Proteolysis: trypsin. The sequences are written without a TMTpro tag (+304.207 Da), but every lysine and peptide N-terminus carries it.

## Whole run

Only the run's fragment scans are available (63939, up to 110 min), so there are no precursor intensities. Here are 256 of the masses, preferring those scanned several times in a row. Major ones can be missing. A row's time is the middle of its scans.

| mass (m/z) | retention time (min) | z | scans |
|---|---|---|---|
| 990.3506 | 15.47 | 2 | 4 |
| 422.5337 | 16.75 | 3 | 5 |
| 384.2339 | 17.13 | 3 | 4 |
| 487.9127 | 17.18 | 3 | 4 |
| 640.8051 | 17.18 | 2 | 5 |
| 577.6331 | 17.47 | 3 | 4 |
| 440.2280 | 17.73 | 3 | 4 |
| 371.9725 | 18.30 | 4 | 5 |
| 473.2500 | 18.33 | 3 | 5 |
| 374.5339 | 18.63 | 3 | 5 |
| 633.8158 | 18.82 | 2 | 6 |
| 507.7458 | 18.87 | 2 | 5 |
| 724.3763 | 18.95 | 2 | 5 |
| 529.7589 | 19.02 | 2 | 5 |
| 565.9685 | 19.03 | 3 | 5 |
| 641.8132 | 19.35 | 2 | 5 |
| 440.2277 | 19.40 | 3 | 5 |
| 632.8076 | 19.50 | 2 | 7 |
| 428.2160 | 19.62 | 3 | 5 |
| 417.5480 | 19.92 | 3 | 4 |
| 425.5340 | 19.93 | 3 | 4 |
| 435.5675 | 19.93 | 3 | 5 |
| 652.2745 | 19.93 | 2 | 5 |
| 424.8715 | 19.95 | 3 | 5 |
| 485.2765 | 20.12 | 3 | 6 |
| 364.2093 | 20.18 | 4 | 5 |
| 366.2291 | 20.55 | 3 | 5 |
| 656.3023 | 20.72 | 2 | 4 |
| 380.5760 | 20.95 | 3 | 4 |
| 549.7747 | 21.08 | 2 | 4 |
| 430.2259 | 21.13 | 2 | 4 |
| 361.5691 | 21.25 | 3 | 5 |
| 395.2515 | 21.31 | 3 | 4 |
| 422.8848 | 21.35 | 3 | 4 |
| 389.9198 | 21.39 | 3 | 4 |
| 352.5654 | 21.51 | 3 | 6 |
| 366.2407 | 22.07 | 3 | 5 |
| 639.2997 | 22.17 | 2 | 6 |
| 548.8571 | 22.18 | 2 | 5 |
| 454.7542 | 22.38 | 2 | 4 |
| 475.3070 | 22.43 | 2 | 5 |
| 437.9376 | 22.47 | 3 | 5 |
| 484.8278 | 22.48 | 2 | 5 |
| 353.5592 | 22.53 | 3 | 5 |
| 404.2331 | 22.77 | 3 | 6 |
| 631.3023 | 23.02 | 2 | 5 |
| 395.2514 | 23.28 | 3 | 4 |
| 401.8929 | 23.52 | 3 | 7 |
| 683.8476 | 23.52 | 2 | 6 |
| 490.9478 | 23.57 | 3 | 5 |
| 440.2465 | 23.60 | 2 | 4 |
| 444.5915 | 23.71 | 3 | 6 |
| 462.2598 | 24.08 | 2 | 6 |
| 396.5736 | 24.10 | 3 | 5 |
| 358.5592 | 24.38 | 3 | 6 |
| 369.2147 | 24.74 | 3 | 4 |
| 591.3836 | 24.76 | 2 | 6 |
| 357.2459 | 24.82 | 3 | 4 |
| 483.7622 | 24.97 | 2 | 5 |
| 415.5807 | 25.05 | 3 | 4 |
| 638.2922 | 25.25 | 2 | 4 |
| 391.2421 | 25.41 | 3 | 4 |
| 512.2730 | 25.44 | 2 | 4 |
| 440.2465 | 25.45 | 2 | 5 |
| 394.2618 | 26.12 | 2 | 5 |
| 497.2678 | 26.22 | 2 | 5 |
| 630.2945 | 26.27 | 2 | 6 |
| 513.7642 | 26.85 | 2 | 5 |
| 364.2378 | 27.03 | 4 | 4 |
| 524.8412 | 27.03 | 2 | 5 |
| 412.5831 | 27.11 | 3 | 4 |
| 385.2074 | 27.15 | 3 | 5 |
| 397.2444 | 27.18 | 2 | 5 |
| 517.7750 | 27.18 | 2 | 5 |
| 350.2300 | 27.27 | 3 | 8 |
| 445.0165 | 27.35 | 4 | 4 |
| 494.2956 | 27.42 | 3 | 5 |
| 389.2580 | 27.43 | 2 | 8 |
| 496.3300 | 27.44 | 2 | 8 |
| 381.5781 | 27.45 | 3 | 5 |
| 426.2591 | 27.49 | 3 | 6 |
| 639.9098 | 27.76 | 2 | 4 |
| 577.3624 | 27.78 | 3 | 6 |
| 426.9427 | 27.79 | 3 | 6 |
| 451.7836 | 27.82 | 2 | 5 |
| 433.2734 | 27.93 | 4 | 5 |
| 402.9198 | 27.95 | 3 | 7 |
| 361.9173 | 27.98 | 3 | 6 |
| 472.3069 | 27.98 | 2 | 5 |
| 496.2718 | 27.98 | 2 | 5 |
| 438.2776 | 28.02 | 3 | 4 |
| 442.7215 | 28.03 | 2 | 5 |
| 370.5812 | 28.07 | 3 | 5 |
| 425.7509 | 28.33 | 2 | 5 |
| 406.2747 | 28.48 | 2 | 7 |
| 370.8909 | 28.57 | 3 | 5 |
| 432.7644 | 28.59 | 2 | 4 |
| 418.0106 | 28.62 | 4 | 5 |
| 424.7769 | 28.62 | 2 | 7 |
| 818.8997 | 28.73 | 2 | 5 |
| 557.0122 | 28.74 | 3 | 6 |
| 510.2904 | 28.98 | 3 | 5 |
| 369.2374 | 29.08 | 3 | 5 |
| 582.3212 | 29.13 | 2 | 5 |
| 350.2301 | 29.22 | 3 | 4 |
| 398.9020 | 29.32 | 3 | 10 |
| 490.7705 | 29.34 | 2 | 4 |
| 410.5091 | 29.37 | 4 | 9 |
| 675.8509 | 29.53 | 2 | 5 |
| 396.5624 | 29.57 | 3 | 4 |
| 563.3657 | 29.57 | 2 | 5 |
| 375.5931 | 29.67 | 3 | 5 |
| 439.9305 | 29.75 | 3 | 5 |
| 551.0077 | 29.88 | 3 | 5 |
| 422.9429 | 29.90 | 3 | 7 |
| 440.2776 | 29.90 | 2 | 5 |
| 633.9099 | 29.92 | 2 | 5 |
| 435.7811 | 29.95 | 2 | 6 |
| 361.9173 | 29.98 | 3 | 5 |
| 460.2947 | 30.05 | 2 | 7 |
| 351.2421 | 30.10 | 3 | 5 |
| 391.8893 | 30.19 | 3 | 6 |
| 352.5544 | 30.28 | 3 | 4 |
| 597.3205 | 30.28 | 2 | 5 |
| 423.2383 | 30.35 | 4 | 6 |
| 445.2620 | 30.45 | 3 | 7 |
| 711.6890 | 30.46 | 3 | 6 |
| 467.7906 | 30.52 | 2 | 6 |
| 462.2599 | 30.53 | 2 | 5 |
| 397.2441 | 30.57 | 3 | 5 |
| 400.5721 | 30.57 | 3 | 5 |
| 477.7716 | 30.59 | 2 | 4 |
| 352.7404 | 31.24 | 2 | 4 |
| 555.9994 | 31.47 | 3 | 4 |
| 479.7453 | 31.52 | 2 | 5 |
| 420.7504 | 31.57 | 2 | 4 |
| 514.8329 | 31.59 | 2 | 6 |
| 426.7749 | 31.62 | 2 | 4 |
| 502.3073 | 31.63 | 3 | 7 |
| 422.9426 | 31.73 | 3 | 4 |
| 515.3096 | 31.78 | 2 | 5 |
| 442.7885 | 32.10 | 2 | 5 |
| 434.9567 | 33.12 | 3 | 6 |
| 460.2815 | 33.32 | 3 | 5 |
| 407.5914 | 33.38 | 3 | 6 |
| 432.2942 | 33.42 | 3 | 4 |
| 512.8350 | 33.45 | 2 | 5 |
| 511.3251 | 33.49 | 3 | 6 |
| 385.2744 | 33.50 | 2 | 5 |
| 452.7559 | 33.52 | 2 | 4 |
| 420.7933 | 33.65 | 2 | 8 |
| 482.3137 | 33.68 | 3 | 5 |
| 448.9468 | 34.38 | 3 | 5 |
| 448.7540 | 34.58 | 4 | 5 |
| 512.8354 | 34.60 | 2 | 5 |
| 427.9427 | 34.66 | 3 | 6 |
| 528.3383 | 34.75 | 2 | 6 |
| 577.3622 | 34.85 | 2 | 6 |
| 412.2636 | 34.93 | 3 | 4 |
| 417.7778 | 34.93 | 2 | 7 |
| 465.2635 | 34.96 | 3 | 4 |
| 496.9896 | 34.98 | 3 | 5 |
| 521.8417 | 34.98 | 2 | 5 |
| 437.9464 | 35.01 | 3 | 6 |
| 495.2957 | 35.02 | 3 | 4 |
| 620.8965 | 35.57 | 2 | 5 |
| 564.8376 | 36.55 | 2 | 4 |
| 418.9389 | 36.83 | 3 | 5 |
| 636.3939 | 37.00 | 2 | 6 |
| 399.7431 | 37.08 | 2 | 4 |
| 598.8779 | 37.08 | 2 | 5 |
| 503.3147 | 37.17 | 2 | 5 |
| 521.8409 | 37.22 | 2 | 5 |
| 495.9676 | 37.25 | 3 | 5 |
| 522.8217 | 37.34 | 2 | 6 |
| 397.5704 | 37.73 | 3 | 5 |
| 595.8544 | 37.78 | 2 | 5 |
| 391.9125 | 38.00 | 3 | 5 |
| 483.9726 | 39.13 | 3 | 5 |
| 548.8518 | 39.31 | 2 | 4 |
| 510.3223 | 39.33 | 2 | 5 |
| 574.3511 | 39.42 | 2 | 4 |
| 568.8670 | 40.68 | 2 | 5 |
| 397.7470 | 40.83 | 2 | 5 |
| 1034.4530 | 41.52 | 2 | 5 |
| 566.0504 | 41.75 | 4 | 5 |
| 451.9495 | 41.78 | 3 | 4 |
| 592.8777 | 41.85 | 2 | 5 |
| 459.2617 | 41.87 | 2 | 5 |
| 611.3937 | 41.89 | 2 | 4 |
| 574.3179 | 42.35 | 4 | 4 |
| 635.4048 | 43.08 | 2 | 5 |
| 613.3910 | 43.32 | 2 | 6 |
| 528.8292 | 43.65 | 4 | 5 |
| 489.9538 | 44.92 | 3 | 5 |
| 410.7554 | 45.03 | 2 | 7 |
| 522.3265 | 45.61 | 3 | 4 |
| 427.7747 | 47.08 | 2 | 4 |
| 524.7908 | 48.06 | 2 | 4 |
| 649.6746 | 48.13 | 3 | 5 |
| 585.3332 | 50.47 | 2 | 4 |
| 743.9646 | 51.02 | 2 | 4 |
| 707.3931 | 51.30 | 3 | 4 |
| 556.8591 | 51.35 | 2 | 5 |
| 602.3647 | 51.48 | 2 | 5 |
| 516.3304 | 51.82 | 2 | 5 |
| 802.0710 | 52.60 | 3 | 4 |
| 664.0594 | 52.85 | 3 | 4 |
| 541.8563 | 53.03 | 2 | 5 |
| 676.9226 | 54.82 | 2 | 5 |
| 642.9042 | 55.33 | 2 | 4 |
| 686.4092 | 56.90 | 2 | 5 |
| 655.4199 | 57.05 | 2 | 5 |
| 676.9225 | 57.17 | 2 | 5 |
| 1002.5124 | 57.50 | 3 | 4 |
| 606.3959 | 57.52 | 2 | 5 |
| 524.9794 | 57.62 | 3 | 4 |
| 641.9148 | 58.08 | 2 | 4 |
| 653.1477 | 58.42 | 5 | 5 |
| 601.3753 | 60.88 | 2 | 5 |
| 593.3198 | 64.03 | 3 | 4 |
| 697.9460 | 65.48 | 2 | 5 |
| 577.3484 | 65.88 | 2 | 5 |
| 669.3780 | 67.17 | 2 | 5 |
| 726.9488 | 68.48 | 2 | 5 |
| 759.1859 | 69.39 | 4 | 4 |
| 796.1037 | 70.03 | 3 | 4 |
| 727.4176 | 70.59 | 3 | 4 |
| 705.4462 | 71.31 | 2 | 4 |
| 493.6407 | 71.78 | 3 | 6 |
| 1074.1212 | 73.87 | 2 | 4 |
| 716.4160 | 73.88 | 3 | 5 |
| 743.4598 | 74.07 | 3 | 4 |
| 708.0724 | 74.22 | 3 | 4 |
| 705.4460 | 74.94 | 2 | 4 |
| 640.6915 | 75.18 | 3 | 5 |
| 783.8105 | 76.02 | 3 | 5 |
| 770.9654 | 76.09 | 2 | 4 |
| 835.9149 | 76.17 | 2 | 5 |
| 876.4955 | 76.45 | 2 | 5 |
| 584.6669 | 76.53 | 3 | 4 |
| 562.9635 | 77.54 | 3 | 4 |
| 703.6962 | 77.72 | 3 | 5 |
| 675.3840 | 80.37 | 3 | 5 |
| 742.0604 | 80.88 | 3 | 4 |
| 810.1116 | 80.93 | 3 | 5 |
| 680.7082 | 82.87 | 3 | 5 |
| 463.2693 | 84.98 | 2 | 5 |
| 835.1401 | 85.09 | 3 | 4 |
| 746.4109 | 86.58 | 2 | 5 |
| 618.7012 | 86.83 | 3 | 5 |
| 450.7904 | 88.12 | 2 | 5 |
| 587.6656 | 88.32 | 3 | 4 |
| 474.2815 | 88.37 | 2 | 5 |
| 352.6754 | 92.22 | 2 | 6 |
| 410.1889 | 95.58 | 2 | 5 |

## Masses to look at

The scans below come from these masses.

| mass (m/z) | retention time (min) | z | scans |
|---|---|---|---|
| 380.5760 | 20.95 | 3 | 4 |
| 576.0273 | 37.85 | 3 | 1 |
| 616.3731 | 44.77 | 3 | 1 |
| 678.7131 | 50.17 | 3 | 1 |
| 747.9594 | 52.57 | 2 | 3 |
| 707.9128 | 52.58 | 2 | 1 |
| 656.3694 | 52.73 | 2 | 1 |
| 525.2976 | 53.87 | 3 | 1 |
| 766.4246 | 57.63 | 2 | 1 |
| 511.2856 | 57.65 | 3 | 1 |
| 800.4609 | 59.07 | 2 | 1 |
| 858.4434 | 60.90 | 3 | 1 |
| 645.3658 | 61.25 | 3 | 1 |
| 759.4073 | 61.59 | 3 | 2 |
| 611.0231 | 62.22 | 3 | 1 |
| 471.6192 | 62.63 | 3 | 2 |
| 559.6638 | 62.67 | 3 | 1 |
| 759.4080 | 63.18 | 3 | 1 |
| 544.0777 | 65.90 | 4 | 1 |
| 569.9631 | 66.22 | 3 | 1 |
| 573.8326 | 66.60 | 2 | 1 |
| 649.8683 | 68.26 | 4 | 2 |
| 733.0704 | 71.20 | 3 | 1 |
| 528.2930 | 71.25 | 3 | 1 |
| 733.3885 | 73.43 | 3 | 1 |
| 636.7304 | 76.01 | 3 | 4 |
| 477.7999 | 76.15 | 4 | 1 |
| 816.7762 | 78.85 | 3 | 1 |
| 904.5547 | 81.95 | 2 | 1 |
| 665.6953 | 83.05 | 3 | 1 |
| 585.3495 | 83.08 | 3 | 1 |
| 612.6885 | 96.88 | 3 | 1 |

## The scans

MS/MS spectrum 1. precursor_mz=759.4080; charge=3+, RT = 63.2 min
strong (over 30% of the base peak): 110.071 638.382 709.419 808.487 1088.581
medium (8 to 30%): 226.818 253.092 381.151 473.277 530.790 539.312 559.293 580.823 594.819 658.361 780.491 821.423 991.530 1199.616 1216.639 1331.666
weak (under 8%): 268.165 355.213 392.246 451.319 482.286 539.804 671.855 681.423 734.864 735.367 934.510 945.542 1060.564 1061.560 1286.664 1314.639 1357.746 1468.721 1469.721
Interpretation: SFVAVHN(deam)QPGLYVGQQAR (prob. 0.99)
Fragment ions:
imm. H	110.071
HN(deam) internal	253.092
PGL internal	268.165
HN(deam)Q internal	381.151
b(1)	392.246
b(6)++	473.277
b(7)++	530.790
b(2)	539.312
y(5)	559.293
b(8)++	594.819
b(3)	638.382
y(6)	658.361
b(10)++	671.855
a(4)	681.423
b(4)	709.419
y(13)++	734.864
y(13)++ iso1	735.367
a(5)	780.491
b(5)	808.487
y(7)	821.423
y(8)	934.510
b(6)	945.542
y(9)	991.530
b(7)	1060.564
b(7) iso1	1061.560
y(10)	1088.581
y(11)-NH3	1199.616
y(11)	1216.639
y(12)-NH3	1314.639
y(12)	1331.666
y(13)	1468.721
y(13) iso1	1469.721

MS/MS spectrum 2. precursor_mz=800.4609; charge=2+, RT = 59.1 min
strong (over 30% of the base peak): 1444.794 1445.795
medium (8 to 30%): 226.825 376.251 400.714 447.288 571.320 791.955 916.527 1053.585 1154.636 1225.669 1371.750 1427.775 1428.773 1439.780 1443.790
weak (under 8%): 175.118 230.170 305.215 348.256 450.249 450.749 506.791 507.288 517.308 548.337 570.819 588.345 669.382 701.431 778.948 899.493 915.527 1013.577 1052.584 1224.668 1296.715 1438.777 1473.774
Interpretation: AATHDVLAGLTAR (prob. 0.99)
Fragment ions:
y(1)	175.118
cleaved tag	305.215
a(1)	348.256
b(1)	376.251
b(2)	447.288
b(6)++	450.249
b(6)++ iso1	450.749
b(7)++	506.791
y(5)	517.308
b(3)	548.337
b(9)++	570.819
y(6)-NH3	571.320
y(6)	588.345
y(7)	701.431
b(6)	899.493
y(9)	915.527
y(10)	1052.584
y(12)	1224.668

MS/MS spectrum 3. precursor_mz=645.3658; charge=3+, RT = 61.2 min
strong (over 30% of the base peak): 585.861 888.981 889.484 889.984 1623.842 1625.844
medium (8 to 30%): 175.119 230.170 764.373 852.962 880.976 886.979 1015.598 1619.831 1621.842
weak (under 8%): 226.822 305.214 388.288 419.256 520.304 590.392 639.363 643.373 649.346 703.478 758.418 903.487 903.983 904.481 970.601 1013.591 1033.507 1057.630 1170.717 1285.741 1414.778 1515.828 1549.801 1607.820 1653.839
Interpretation: NTEDLSSYLKR (prob. 0.99)
Fragment ions:
y(1)	175.119
cleaved tag	305.214
b(1)	419.256
b(2)	520.304
y(7)++	585.861
y(2)-NH3	590.392
parent-H2O+++	639.363
y(8)++	643.373
b(3)	649.346
y(3)-NH3	703.478
y(10)++	758.418
b(4)	764.373
y(5)	970.601
b(7)-H2O	1033.507
y(6)	1057.630
y(7)	1170.717
y(8)	1285.741
y(9)	1414.778
y(10)	1515.828

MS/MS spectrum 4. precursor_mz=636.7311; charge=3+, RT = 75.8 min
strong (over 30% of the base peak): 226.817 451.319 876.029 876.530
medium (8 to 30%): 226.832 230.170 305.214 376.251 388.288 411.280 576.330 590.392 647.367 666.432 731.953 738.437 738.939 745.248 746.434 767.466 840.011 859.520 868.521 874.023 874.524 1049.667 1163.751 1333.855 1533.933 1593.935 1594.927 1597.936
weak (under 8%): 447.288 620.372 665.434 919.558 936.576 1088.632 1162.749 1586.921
Interpretation: AAEAVIIDTIRK (prob. 0.99)
Fragment ions:
cleaved tag	305.214
b(1)	376.251
y(4)++	411.280
b(2)	447.288
y(1)	451.319
b(3)	576.330
y(2)-NH3	590.392
b(4)	647.367
b(5)	746.434
b(6)	859.520
y(5)-NH3	919.558
y(5)	936.576
y(6)	1049.667
y(7)	1162.749

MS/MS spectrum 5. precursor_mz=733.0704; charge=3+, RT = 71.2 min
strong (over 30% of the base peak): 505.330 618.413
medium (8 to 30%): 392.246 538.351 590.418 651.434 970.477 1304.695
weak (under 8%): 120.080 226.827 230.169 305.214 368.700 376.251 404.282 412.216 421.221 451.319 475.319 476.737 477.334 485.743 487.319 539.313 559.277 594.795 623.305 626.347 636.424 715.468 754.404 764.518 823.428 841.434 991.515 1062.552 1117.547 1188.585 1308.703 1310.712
Interpretation: AYSQSEFAGSTILSK (prob. 0.99)
Fragment ions:
imm. F	120.080
cleaved tag	305.214
b(1)	376.251
y(1)	451.319
y(2)	538.351
b(2)	539.313
b(3)	626.347
y(3)	651.434
b(4)	754.404
y(4)	764.518
b(5)-H2O	823.428
b(5)	841.434
b(6)	970.477
b(7)	1117.547
b(8)	1188.585

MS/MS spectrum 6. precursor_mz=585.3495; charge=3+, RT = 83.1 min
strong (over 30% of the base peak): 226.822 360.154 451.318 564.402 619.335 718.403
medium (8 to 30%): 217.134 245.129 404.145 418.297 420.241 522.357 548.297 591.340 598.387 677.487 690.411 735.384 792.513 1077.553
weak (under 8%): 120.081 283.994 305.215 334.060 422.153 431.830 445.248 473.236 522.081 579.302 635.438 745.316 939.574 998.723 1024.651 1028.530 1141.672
Interpretation: DQAVPFDLIK (prob. 0.99)
Fragment ions:
imm. F	120.081
PF-CO internal	217.134
PF internal	245.129
cleaved tag	305.215
PFD internal	360.154
b(1)	420.241
y(1)	451.318
PFDL internal	473.236
b(2)	548.297
y(2)	564.402
a(3)	591.340
b(3)	619.335
y(3)	677.487
a(4)	690.411
b(4)	718.403
y(4)	792.513
y(5)	939.574
b(7)	1077.553

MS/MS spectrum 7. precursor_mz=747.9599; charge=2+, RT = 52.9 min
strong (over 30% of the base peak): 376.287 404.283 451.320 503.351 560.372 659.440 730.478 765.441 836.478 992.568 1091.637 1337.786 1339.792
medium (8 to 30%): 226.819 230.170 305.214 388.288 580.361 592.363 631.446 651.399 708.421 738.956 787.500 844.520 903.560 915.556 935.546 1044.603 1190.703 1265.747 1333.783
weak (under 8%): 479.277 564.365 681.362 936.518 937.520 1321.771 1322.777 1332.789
Interpretation: VVGVAGGAEK (prob. 0.99)
Fragment ions:
cleaved tag	305.214
a(1)	376.287
b(1)	404.283
y(1)	451.320
b(2)	503.351
b(3)	560.372
y(2)	580.361
a(4)	631.446
y(3)	651.399
b(4)	659.440
y(4)	708.421
b(5)	730.478
parent-H2O++	738.956
y(5)	765.441
b(6)	787.500
y(6)	836.478
b(7)	844.520
b(8)	915.556
y(7)	935.546
y(8)	992.568
b(9)	1044.603
y(9)	1091.637

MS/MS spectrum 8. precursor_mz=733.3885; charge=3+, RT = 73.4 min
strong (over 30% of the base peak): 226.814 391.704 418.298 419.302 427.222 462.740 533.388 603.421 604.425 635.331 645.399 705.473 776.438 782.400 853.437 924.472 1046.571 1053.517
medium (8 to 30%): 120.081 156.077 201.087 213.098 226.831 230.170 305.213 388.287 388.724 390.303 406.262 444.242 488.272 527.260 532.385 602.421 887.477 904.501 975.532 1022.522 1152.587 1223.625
Interpretation: TNDFAAEVAAQMKGH (prob. 0.99)
Fragment ions:
imm. F	120.081
y(1)	156.077
AE internal	201.087
y(2)	213.098
cleaved tag	305.213
y(4)++	388.724
b(1)	406.262
y(5)-NH3++	444.242
y(6)++	488.272
b(3)	635.331
y(3)	645.399
y(4)	776.438
b(4)	782.400
b(5)	853.437
y(5)-NH3	887.477
y(5)	904.501
b(6)	924.472
y(6)	975.532
y(7)	1046.571
b(7)	1053.517
b(8)	1152.587
b(9)	1223.625

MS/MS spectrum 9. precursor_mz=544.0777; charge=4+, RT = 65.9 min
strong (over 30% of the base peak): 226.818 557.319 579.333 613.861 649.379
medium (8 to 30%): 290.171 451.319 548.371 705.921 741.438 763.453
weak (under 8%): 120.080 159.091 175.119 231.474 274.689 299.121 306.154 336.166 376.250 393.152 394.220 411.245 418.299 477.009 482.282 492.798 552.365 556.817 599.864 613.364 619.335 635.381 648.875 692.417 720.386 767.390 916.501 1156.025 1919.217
Interpretation: RPGALQGEIAIAIPAHVR (prob. 0.99)
Fragment ions:
y(1)	175.119
y(6)+++	231.474
y(5)++	290.171
PAH internal	306.154
y(3)-NH3	394.220
y(3)	411.245
y(4)	482.282
b(7)++	492.798
b(8)++	557.319
y(5)	579.333
b(9)++	613.861
b(10)++	649.379
y(6)	692.417
b(11)++	705.921
b(12)++	741.438
y(7)	763.453

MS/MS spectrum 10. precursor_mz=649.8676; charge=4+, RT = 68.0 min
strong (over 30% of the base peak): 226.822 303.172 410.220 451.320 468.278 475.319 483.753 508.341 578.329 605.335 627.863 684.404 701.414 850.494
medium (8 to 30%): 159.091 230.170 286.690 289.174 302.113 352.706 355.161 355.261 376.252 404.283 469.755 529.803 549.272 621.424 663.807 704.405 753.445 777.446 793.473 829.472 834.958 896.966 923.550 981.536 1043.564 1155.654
Interpretation: VAPEQVDWIVPHQAN(deam)KR (prob. 0.70); else VAPEQVDWIVPHQ(deam)ANKR (prob. 0.20)
Fragment ions (first sequence):
imm. W	159.091
PEQ internal	355.161
b(1)	404.283
b(2)	475.319
y(6)++	529.803
y(7)++	578.329
y(8)++	627.863
y(9)++	684.404
b(4)	701.414
y(10)++	777.446
b(5)	829.472
y(11)++	834.958
PHQAN(deam)K internal	981.536
b(7)	1043.564
y(7)	1155.654

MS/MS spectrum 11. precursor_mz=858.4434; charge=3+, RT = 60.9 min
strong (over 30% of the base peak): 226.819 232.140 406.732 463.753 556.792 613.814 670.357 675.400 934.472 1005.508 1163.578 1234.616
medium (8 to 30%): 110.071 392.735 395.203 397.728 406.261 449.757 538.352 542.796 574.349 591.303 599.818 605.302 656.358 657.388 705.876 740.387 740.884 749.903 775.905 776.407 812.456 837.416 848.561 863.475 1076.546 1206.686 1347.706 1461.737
Interpretation: TPATHNWNLASAAPGAYNVSAR (prob. 0.99)
Fragment ions:
imm. H	110.071
b(5)-H2O++	397.728
b(1)	406.261
b(5)++	406.732
b(6)++	463.753
b(7)++	556.792
b(3)	574.349
b(8)-NH3++	605.302
b(8)++	613.814
b(4)-H2O	657.388
b(9)++	670.357
b(4)	675.400
b(10)++	705.876
b(11)-H2O++	740.387
b(11)-NH3++	740.884
b(12)-H2O++	775.905
b(12)-H2O++ iso1	776.407
b(5)	812.456
y(8)	837.416
y(9)	934.472
y(10)	1005.508
y(11)	1076.546
y(12)	1163.578
y(13)	1234.616
y(14)	1347.706
y(15)	1461.737

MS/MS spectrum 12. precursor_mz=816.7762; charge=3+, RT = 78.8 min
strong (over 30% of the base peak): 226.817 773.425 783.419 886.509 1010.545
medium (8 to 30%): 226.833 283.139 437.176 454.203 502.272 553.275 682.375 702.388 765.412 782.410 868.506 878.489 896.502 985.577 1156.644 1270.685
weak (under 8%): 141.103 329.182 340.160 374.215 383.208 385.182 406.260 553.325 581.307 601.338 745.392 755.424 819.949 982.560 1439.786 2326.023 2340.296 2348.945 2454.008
Interpretation: TFETINPANGNVLATVQAAGR (prob. 0.99)
Fragment ions:
NPA internal	283.139
TIN internal	329.182
PANG internal	340.160
y(4)	374.215
NGNV internal	385.182
b(1)	406.260
PANGN internal	454.203
y(5)	502.272
PANGNV internal	553.275
b(2)	553.325
y(6)	601.338
b(3)	682.375
y(7)	702.388
a(4)	755.424
b(4)-H2O	765.412
y(8)	773.425
b(4)	783.419
y(9)-H2O	868.506
b(5)-H2O	878.489
y(9)	886.509
b(5)	896.502
y(10)	985.577
b(6)	1010.545
y(12)	1156.644
y(13)	1270.685

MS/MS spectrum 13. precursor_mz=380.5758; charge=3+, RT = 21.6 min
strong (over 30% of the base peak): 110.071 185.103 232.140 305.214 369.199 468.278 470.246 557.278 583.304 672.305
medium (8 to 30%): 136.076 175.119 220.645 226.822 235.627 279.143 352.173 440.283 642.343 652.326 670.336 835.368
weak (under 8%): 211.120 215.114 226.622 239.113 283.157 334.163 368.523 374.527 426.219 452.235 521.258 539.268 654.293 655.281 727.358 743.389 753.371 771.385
Interpretation: no confident match

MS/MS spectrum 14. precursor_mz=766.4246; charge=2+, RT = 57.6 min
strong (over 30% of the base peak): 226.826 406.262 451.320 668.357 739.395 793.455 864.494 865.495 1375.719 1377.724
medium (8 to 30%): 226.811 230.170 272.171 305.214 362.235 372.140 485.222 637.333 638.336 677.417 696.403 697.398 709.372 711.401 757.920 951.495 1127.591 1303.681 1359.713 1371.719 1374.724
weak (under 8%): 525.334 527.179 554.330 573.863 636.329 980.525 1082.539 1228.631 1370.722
Interpretation: TFDAPGGMK (prob. 0.99)
Fragment ions:
cleaved tag	305.214
b(1)	406.262
y(1)	451.320
a(2)	525.334
b(3)	668.357
y(4)	696.403
a(4)	711.401
b(4)	739.395
y(5)	793.455
y(6)	864.494

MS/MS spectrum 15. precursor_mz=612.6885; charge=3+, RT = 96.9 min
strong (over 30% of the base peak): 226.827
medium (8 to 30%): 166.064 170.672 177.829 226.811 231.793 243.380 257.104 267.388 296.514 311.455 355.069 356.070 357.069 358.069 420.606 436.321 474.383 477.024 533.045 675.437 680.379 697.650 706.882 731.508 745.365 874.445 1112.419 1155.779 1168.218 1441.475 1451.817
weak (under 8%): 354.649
Interpretation: no confident match

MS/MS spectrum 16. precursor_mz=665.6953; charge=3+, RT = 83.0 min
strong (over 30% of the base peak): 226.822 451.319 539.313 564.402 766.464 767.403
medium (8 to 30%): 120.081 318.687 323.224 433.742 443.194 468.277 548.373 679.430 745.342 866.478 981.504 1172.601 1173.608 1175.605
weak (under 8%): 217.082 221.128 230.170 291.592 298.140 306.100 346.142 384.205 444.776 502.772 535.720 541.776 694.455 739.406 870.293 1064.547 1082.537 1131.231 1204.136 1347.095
Interpretation: YAPMVDTFSDLK (prob. 0.99)
Fragment ions:
imm. F	120.081
DT internal	217.082
MVD internal	346.142
PMVD internal	443.194
y(1)	451.319
b(1)	468.277
b(2)	539.313
y(2)	564.402
y(3)	679.430
a(4)	739.406
y(4)	766.464
b(4)	767.403
b(5)	866.478
b(6)	981.504
b(7)-H2O	1064.547
b(7)	1082.537

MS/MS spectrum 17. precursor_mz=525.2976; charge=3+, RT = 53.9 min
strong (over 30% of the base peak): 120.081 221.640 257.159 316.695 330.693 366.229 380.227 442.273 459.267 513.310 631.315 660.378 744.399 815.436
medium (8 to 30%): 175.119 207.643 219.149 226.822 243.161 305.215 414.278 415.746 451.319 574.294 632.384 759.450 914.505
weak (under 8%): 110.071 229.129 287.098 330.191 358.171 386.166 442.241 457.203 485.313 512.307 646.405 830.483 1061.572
Interpretation: HAFVAIGDNVAR (prob. 0.99)
Fragment ions:
imm. H	110.071
imm. F	120.081
y(1)	175.119
b(1)++	221.640
y(2)-NH3	229.129
b(2)++	257.159
GDN internal	287.098
cleaved tag	305.215
b(3)++	330.693
b(4)++	380.227
GDNV internal	386.166
a(1)	414.278
b(5)++	415.746
y(4)-NH3	442.241
b(1)	442.273
y(4)	459.267
a(2)	485.313
b(2)	513.310
y(5)	574.294
y(6)	631.315
a(3)	632.384
b(3)	660.378
y(7)	744.399
b(4)	759.450
y(8)	815.436
b(5)	830.483
y(9)	914.505
y(10)	1061.572

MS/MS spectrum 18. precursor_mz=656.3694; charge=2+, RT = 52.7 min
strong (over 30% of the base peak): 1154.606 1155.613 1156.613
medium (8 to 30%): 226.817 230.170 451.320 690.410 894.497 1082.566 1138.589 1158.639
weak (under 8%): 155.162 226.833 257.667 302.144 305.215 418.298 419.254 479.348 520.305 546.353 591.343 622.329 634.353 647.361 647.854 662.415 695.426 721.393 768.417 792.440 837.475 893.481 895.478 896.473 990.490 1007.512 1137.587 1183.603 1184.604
Interpretation: NTAVFGVGSR (prob. 0.99)
Fragment ions:
y(3)-NH3	302.144
cleaved tag	305.215
b(1)	419.254
b(2)	520.305
b(3)	591.343
y(6)	622.329
parent-H2O++	647.361
parent-NH3++	647.854
a(4)	662.415
b(4)	690.410
y(7)	721.393
y(8)	792.440
b(5)	837.475
y(9)	893.481
b(6)	894.497

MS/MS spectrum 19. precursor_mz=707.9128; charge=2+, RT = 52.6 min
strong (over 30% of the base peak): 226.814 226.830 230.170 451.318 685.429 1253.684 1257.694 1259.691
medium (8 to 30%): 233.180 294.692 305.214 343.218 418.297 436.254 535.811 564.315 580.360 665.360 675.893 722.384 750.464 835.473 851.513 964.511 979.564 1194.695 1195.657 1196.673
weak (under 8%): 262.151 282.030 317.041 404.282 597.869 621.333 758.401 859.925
Interpretation: MQTGLEK (prob. 0.99)
Fragment ions:
cleaved tag	305.214
b(1)	436.254
y(1)	451.318
b(2)	564.315
y(2)	580.360
b(3)	665.360
b(4)	722.384
y(4)	750.464
b(5)	835.473
y(5)	851.513
b(6)	964.511
y(6)	979.564

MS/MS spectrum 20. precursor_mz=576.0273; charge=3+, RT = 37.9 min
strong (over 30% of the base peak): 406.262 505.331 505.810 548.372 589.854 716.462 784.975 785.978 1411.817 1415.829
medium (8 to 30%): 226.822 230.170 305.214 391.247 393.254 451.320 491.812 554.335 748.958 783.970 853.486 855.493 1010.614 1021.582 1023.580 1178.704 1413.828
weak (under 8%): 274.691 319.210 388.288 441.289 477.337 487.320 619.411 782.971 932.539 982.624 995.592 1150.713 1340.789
Interpretation: GKSEPAPK (prob. 0.99)
Fragment ions:
y(2)++	274.691
cleaved tag	305.214
b(3)++	441.289
y(1)	451.320
b(4)++	505.810
y(2)	548.372
b(5)++	554.335
b(6)++	589.854
y(3)	619.411
y(4)	716.462
y(6)	932.539
a(4)	982.624
b(4)	1010.614
a(6)	1150.713
b(6)	1178.704

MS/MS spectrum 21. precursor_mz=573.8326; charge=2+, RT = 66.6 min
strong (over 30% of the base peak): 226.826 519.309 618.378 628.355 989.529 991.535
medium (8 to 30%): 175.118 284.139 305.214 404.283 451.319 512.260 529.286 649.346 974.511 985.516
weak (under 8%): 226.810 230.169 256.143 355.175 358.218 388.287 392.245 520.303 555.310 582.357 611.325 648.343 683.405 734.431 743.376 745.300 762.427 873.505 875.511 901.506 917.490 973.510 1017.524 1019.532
Interpretation: VDVPWAR (prob. 0.99)
Fragment ions:
y(1)	175.118
PW-CO internal	256.143
PW internal	284.139
cleaved tag	305.214
PWA internal	355.175
b(1)	404.283
y(4)-NH3	512.260
b(2)	519.309
y(4)	529.286
y(5)-NH3	611.325
b(3)	618.378
y(5)	628.355
y(6)	743.376
b(5)	901.506
Likely interfering peptide: SQEIIYTMK [z=3] - y(1) 451.319, b(2) 520.303, y(2) 582.357, b(3) 649.346, y(3) 683.405, b(4) 762.427, b(5) 875.511

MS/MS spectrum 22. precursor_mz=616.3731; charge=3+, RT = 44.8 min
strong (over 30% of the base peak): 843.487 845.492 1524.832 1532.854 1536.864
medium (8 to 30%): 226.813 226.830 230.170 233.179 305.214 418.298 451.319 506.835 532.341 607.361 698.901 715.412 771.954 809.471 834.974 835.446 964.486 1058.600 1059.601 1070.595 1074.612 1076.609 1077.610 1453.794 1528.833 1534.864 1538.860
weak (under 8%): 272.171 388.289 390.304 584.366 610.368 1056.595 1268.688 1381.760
Interpretation: LNTSDEKK (prob. 0.99)
Fragment ions:
cleaved tag	305.214
a(1)	390.304
b(1)	418.298
y(1)	451.319
y(3)++	506.835
b(2)	532.341
parent-H2O+++	610.368
b(7)++	698.901
y(7)++	715.412
b(5)	835.446
b(6)	964.486

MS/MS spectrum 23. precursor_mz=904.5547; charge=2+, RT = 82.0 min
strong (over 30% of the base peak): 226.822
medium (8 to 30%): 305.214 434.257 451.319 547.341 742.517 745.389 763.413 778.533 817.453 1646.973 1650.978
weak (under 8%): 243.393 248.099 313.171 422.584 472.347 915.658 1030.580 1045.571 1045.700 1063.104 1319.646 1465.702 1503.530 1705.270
Interpretation: ELSEGPITLIK (prob. 0.99)
Fragment ions:
cleaved tag	305.214
b(1)	434.257
y(1)	451.319
b(2)	547.341
b(4)	763.413
y(4)	778.533
b(7)	1030.580
y(7)	1045.700

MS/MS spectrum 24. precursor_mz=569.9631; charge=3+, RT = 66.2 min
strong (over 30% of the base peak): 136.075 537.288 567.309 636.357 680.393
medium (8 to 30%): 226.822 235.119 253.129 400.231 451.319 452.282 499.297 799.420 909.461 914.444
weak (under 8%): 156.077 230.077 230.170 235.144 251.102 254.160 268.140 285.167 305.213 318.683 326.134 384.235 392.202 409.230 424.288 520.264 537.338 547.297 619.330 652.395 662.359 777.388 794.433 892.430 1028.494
Interpretation: FDLNDYVQRPH (prob. 0.99)
Fragment ions:
imm. Y	136.075
y(1)	156.077
ND internal	230.077
y(2)-H2O	235.119
y(2)	253.129
RP internal	254.160
QR internal	285.167
cleaved tag	305.213
y(5)++	318.683
VQR internal	384.235
y(3)-NH3	392.202
y(3)	409.230
a(1)	424.288
b(1)	452.282
y(4)-NH3	520.264
y(4)	537.288
YVQR internal	547.297
b(2)	567.309
y(5)-NH3	619.330
y(5)	636.357
a(3)	652.395
b(3)	680.393
b(4)	794.433
y(6)	799.420
b(5)-NH3	892.430
b(5)	909.461
y(7)	914.444
y(8)	1028.494

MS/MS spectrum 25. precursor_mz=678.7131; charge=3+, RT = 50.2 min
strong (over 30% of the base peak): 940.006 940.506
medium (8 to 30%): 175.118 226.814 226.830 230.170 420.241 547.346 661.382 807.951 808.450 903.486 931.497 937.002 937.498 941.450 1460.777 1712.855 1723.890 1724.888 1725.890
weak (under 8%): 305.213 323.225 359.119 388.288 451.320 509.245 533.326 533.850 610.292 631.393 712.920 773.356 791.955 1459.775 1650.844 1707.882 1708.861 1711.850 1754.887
Interpretation: DLQKPAYTGYNR (prob. 0.99)
Fragment ions:
y(1)	175.118
cleaved tag	305.213
b(1)	420.241
y(4)	509.245
b(2)	533.326
b(4)++	547.346
y(5)	610.292
b(6)++	631.393
b(3)	661.382
b(7)++	712.920
y(6)	773.356
b(9)++	791.955
y(11)++	807.951
y(11)++ iso1	808.450
y(8)	941.450

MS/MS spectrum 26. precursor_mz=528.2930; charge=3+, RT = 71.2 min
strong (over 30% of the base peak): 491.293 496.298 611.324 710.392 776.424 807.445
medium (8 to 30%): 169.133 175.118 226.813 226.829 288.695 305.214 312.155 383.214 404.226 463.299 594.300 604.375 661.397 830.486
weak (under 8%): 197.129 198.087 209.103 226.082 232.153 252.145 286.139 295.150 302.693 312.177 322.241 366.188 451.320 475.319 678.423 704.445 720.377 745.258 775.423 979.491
Interpretation: WLGDPVDLAHR (prob. 0.99)
Fragment ions:
PV-CO internal	169.133
y(1)	175.118
PV internal	197.129
AH internal	209.103
LGD internal	286.139
y(2)-NH3	295.150
cleaved tag	305.214
DPV internal	312.155
y(2)	312.177
y(3)-NH3	366.188
y(3)	383.214
y(7)++	404.226
a(1)	463.299
b(1)	491.293
y(4)	496.298
y(5)-NH3	594.300
b(2)	604.375
y(5)	611.324
b(3)	661.397
y(6)	710.392
b(4)	776.424
y(7)	807.445
y(9)	979.491

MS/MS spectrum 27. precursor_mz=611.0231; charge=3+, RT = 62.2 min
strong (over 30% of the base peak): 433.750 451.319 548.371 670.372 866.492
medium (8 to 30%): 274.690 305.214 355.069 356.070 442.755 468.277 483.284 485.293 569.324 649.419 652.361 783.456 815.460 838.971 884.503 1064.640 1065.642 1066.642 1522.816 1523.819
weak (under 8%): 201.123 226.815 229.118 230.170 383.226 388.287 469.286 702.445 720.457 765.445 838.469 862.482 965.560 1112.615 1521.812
Interpretation: SELLDSRFGAK (prob. 0.60)
Fragment ions:
cleaved tag	305.214
y(1)	451.319
y(6)++	485.293
b(5)	862.482

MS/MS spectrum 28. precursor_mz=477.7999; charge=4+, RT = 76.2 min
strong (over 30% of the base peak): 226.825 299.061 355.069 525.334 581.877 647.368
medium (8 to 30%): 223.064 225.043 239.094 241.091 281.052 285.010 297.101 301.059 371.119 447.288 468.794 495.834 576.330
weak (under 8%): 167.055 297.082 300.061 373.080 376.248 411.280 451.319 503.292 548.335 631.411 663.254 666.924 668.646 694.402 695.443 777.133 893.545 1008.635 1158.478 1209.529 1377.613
The same neutral mass as scan 4, in a different charge state and at about the same time. The peaks in common include scan 4's b(1), b(2), b(3), b(4), y(1) and y(4)++.
Interpretation: AAEAVIIDTIRK (prob. 0.99)
Fragment ions:
b(1)	376.248
y(4)++	411.280
b(2)	447.288
y(1)	451.319
y(5)++	468.794
y(6)++	525.334
a(3)	548.335
b(3)	576.330
y(7)++	581.877
y(8)++	631.411
b(4)	647.368
y(9)++	666.924

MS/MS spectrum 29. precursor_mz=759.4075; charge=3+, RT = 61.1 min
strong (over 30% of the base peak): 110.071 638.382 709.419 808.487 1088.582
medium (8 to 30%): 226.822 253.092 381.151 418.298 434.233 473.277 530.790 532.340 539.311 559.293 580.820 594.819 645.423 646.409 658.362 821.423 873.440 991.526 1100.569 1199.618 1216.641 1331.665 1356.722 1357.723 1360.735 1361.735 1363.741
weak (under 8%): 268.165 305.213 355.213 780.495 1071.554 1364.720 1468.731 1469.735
The same precursor as scan 1, but 2 min earlier. Recurring here: scan 1's y(5), y(6), y(7), y(9), y(10), y(11), y(12) and y(13).
Interpretation: SFVAVHN(deam)QPGLYVGQQAR (prob. 0.99)
Fragment ions:
imm. H	110.071
HN(deam) internal	253.092
PGL internal	268.165
cleaved tag	305.213
HN(deam)Q internal	381.151
b(6)++	473.277
b(7)++	530.790
b(2)	539.311
y(5)	559.293
b(8)++	594.819
b(3)	638.382
y(6)	658.362
b(4)	709.419
a(5)	780.495
b(5)	808.487
y(7)	821.423
y(9)	991.526
y(10)-NH3	1071.554
y(10)	1088.582
y(11)-NH3	1199.618
y(11)	1216.641
y(12)	1331.665
y(13)	1468.731
y(13) iso1	1469.735

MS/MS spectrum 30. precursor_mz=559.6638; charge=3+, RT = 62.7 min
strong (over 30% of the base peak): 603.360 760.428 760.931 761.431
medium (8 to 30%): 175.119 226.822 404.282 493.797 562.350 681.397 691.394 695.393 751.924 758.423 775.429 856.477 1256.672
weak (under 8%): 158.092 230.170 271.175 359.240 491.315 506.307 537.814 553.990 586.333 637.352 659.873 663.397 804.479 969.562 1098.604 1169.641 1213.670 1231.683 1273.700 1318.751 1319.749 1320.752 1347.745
Interpretation: VSAELNRPFAIR (prob. 0.99)
Fragment ions:
y(1)-NH3	158.092
y(1)	175.119
y(2)-NH3	271.175
y(3)	359.240
b(1)	404.282
b(2)	491.315
y(8)++	493.797
y(4)	506.307
b(7)++	537.814
parent-NH3+++	553.990
b(3)	562.350
y(5)	603.360
y(11)++	637.352
b(9)++	659.873
a(4)	663.397
b(4)	691.394
b(10)++	695.393
b(5)	804.479
y(7)-NH3	856.477
y(8)-NH3	969.562
y(9)-NH3	1098.604
y(10)-NH3	1169.641
y(11)-NH3	1256.672
y(11)	1273.700
b(9)	1318.751
b(9) iso1	1319.749
b(9) iso2	1320.752

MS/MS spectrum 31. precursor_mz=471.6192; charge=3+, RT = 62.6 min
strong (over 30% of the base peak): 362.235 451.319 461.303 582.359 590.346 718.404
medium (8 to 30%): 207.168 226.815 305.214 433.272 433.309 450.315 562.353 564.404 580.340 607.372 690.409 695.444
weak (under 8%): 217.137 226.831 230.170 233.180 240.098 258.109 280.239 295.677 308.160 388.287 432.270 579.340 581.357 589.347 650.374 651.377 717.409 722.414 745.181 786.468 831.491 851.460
Interpretation: GVEQLMK (prob. 0.99)
Fragment ions:
EQ-H2O internal	240.098
EQ internal	258.109
cleaved tag	305.214
b(1)	362.235
a(2)	433.309
y(1)	451.319
b(2)	461.303
a(3)	562.353
y(2)	582.359
b(3)	590.346
a(4)	690.409
y(3)	695.444
b(4)	718.404
b(5)	831.491

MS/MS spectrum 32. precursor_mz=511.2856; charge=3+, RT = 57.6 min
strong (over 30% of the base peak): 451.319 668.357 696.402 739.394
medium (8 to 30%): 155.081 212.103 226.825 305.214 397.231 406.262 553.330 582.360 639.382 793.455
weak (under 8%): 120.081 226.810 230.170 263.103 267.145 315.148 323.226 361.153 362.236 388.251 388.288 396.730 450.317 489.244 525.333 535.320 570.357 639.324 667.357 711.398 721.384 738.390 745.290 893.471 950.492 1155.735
The same neutral mass as scan 14, in a different charge state and at about the same time. Recurring here: that scan's b(1), b(3), b(4), y(1), y(4) and y(5).
Interpretation: TFDAPGGMK (prob. 0.99)
Fragment ions:
imm. F	120.081
PG internal	155.081
PGG internal	212.103
FD internal	263.103
cleaved tag	305.214
y(5)++	397.231
b(1)	406.262
y(1)	451.319
a(2)	525.333
b(2)-H2O	535.320
b(2)	553.330
y(2)	582.360
y(3)	639.382
b(3)	668.357
y(4)	696.402
a(4)	711.398
b(4)-H2O	721.384
b(4)	739.394
y(5)	793.455
b(6)	893.471
b(7)	950.492

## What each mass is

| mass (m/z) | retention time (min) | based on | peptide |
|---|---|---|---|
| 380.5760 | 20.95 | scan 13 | no label |
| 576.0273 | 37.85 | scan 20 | GKSEPAPK |
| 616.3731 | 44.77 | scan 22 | LNTSDEKK |
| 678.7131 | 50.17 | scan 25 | DLQKPAYTGYNR |
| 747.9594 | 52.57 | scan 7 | VVGVAGGAEK |
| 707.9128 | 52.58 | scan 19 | MQTGLEK |
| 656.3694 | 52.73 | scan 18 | NTAVFGVGSR |
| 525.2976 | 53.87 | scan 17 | HAFVAIGDNVAR |
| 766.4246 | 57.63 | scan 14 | TFDAPGGMK |
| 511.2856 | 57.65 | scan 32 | TFDAPGGMK |
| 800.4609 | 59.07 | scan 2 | AATHDVLAGLTAR |
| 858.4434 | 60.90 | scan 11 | TPATHNWNLASAAPGAYNVSAR |
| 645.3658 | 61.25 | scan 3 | NTEDLSSYLKR |
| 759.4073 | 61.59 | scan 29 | SFVAVHN(deam)QPGLYVGQQAR |
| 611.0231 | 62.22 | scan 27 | SELLDSRFGAK (uncertain) |
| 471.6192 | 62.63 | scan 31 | GVEQLMK |
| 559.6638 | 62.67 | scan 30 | VSAELNRPFAIR |
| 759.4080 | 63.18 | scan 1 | SFVAVHN(deam)QPGLYVGQQAR |
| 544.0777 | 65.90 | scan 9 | RPGALQGEIAIAIPAHVR |
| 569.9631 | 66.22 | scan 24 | FDLNDYVQRPH |
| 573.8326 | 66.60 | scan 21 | VDVPWAR |
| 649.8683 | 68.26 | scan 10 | VAPEQVDWIVPHQAN(deam)KR (site uncertain) |
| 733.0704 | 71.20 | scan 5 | AYSQSEFAGSTILSK |
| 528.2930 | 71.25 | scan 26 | WLGDPVDLAHR |
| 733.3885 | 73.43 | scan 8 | TNDFAAEVAAQMKGH |
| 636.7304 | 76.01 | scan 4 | AAEAVIIDTIRK |
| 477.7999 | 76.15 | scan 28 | AAEAVIIDTIRK |
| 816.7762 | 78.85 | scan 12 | TFETINPANGNVLATVQAAGR |
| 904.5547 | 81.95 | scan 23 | ELSEGPITLIK |
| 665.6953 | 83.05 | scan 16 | YAPMVDTFSDLK |
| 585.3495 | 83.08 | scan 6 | DQAVPFDLIK |
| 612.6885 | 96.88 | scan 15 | no label |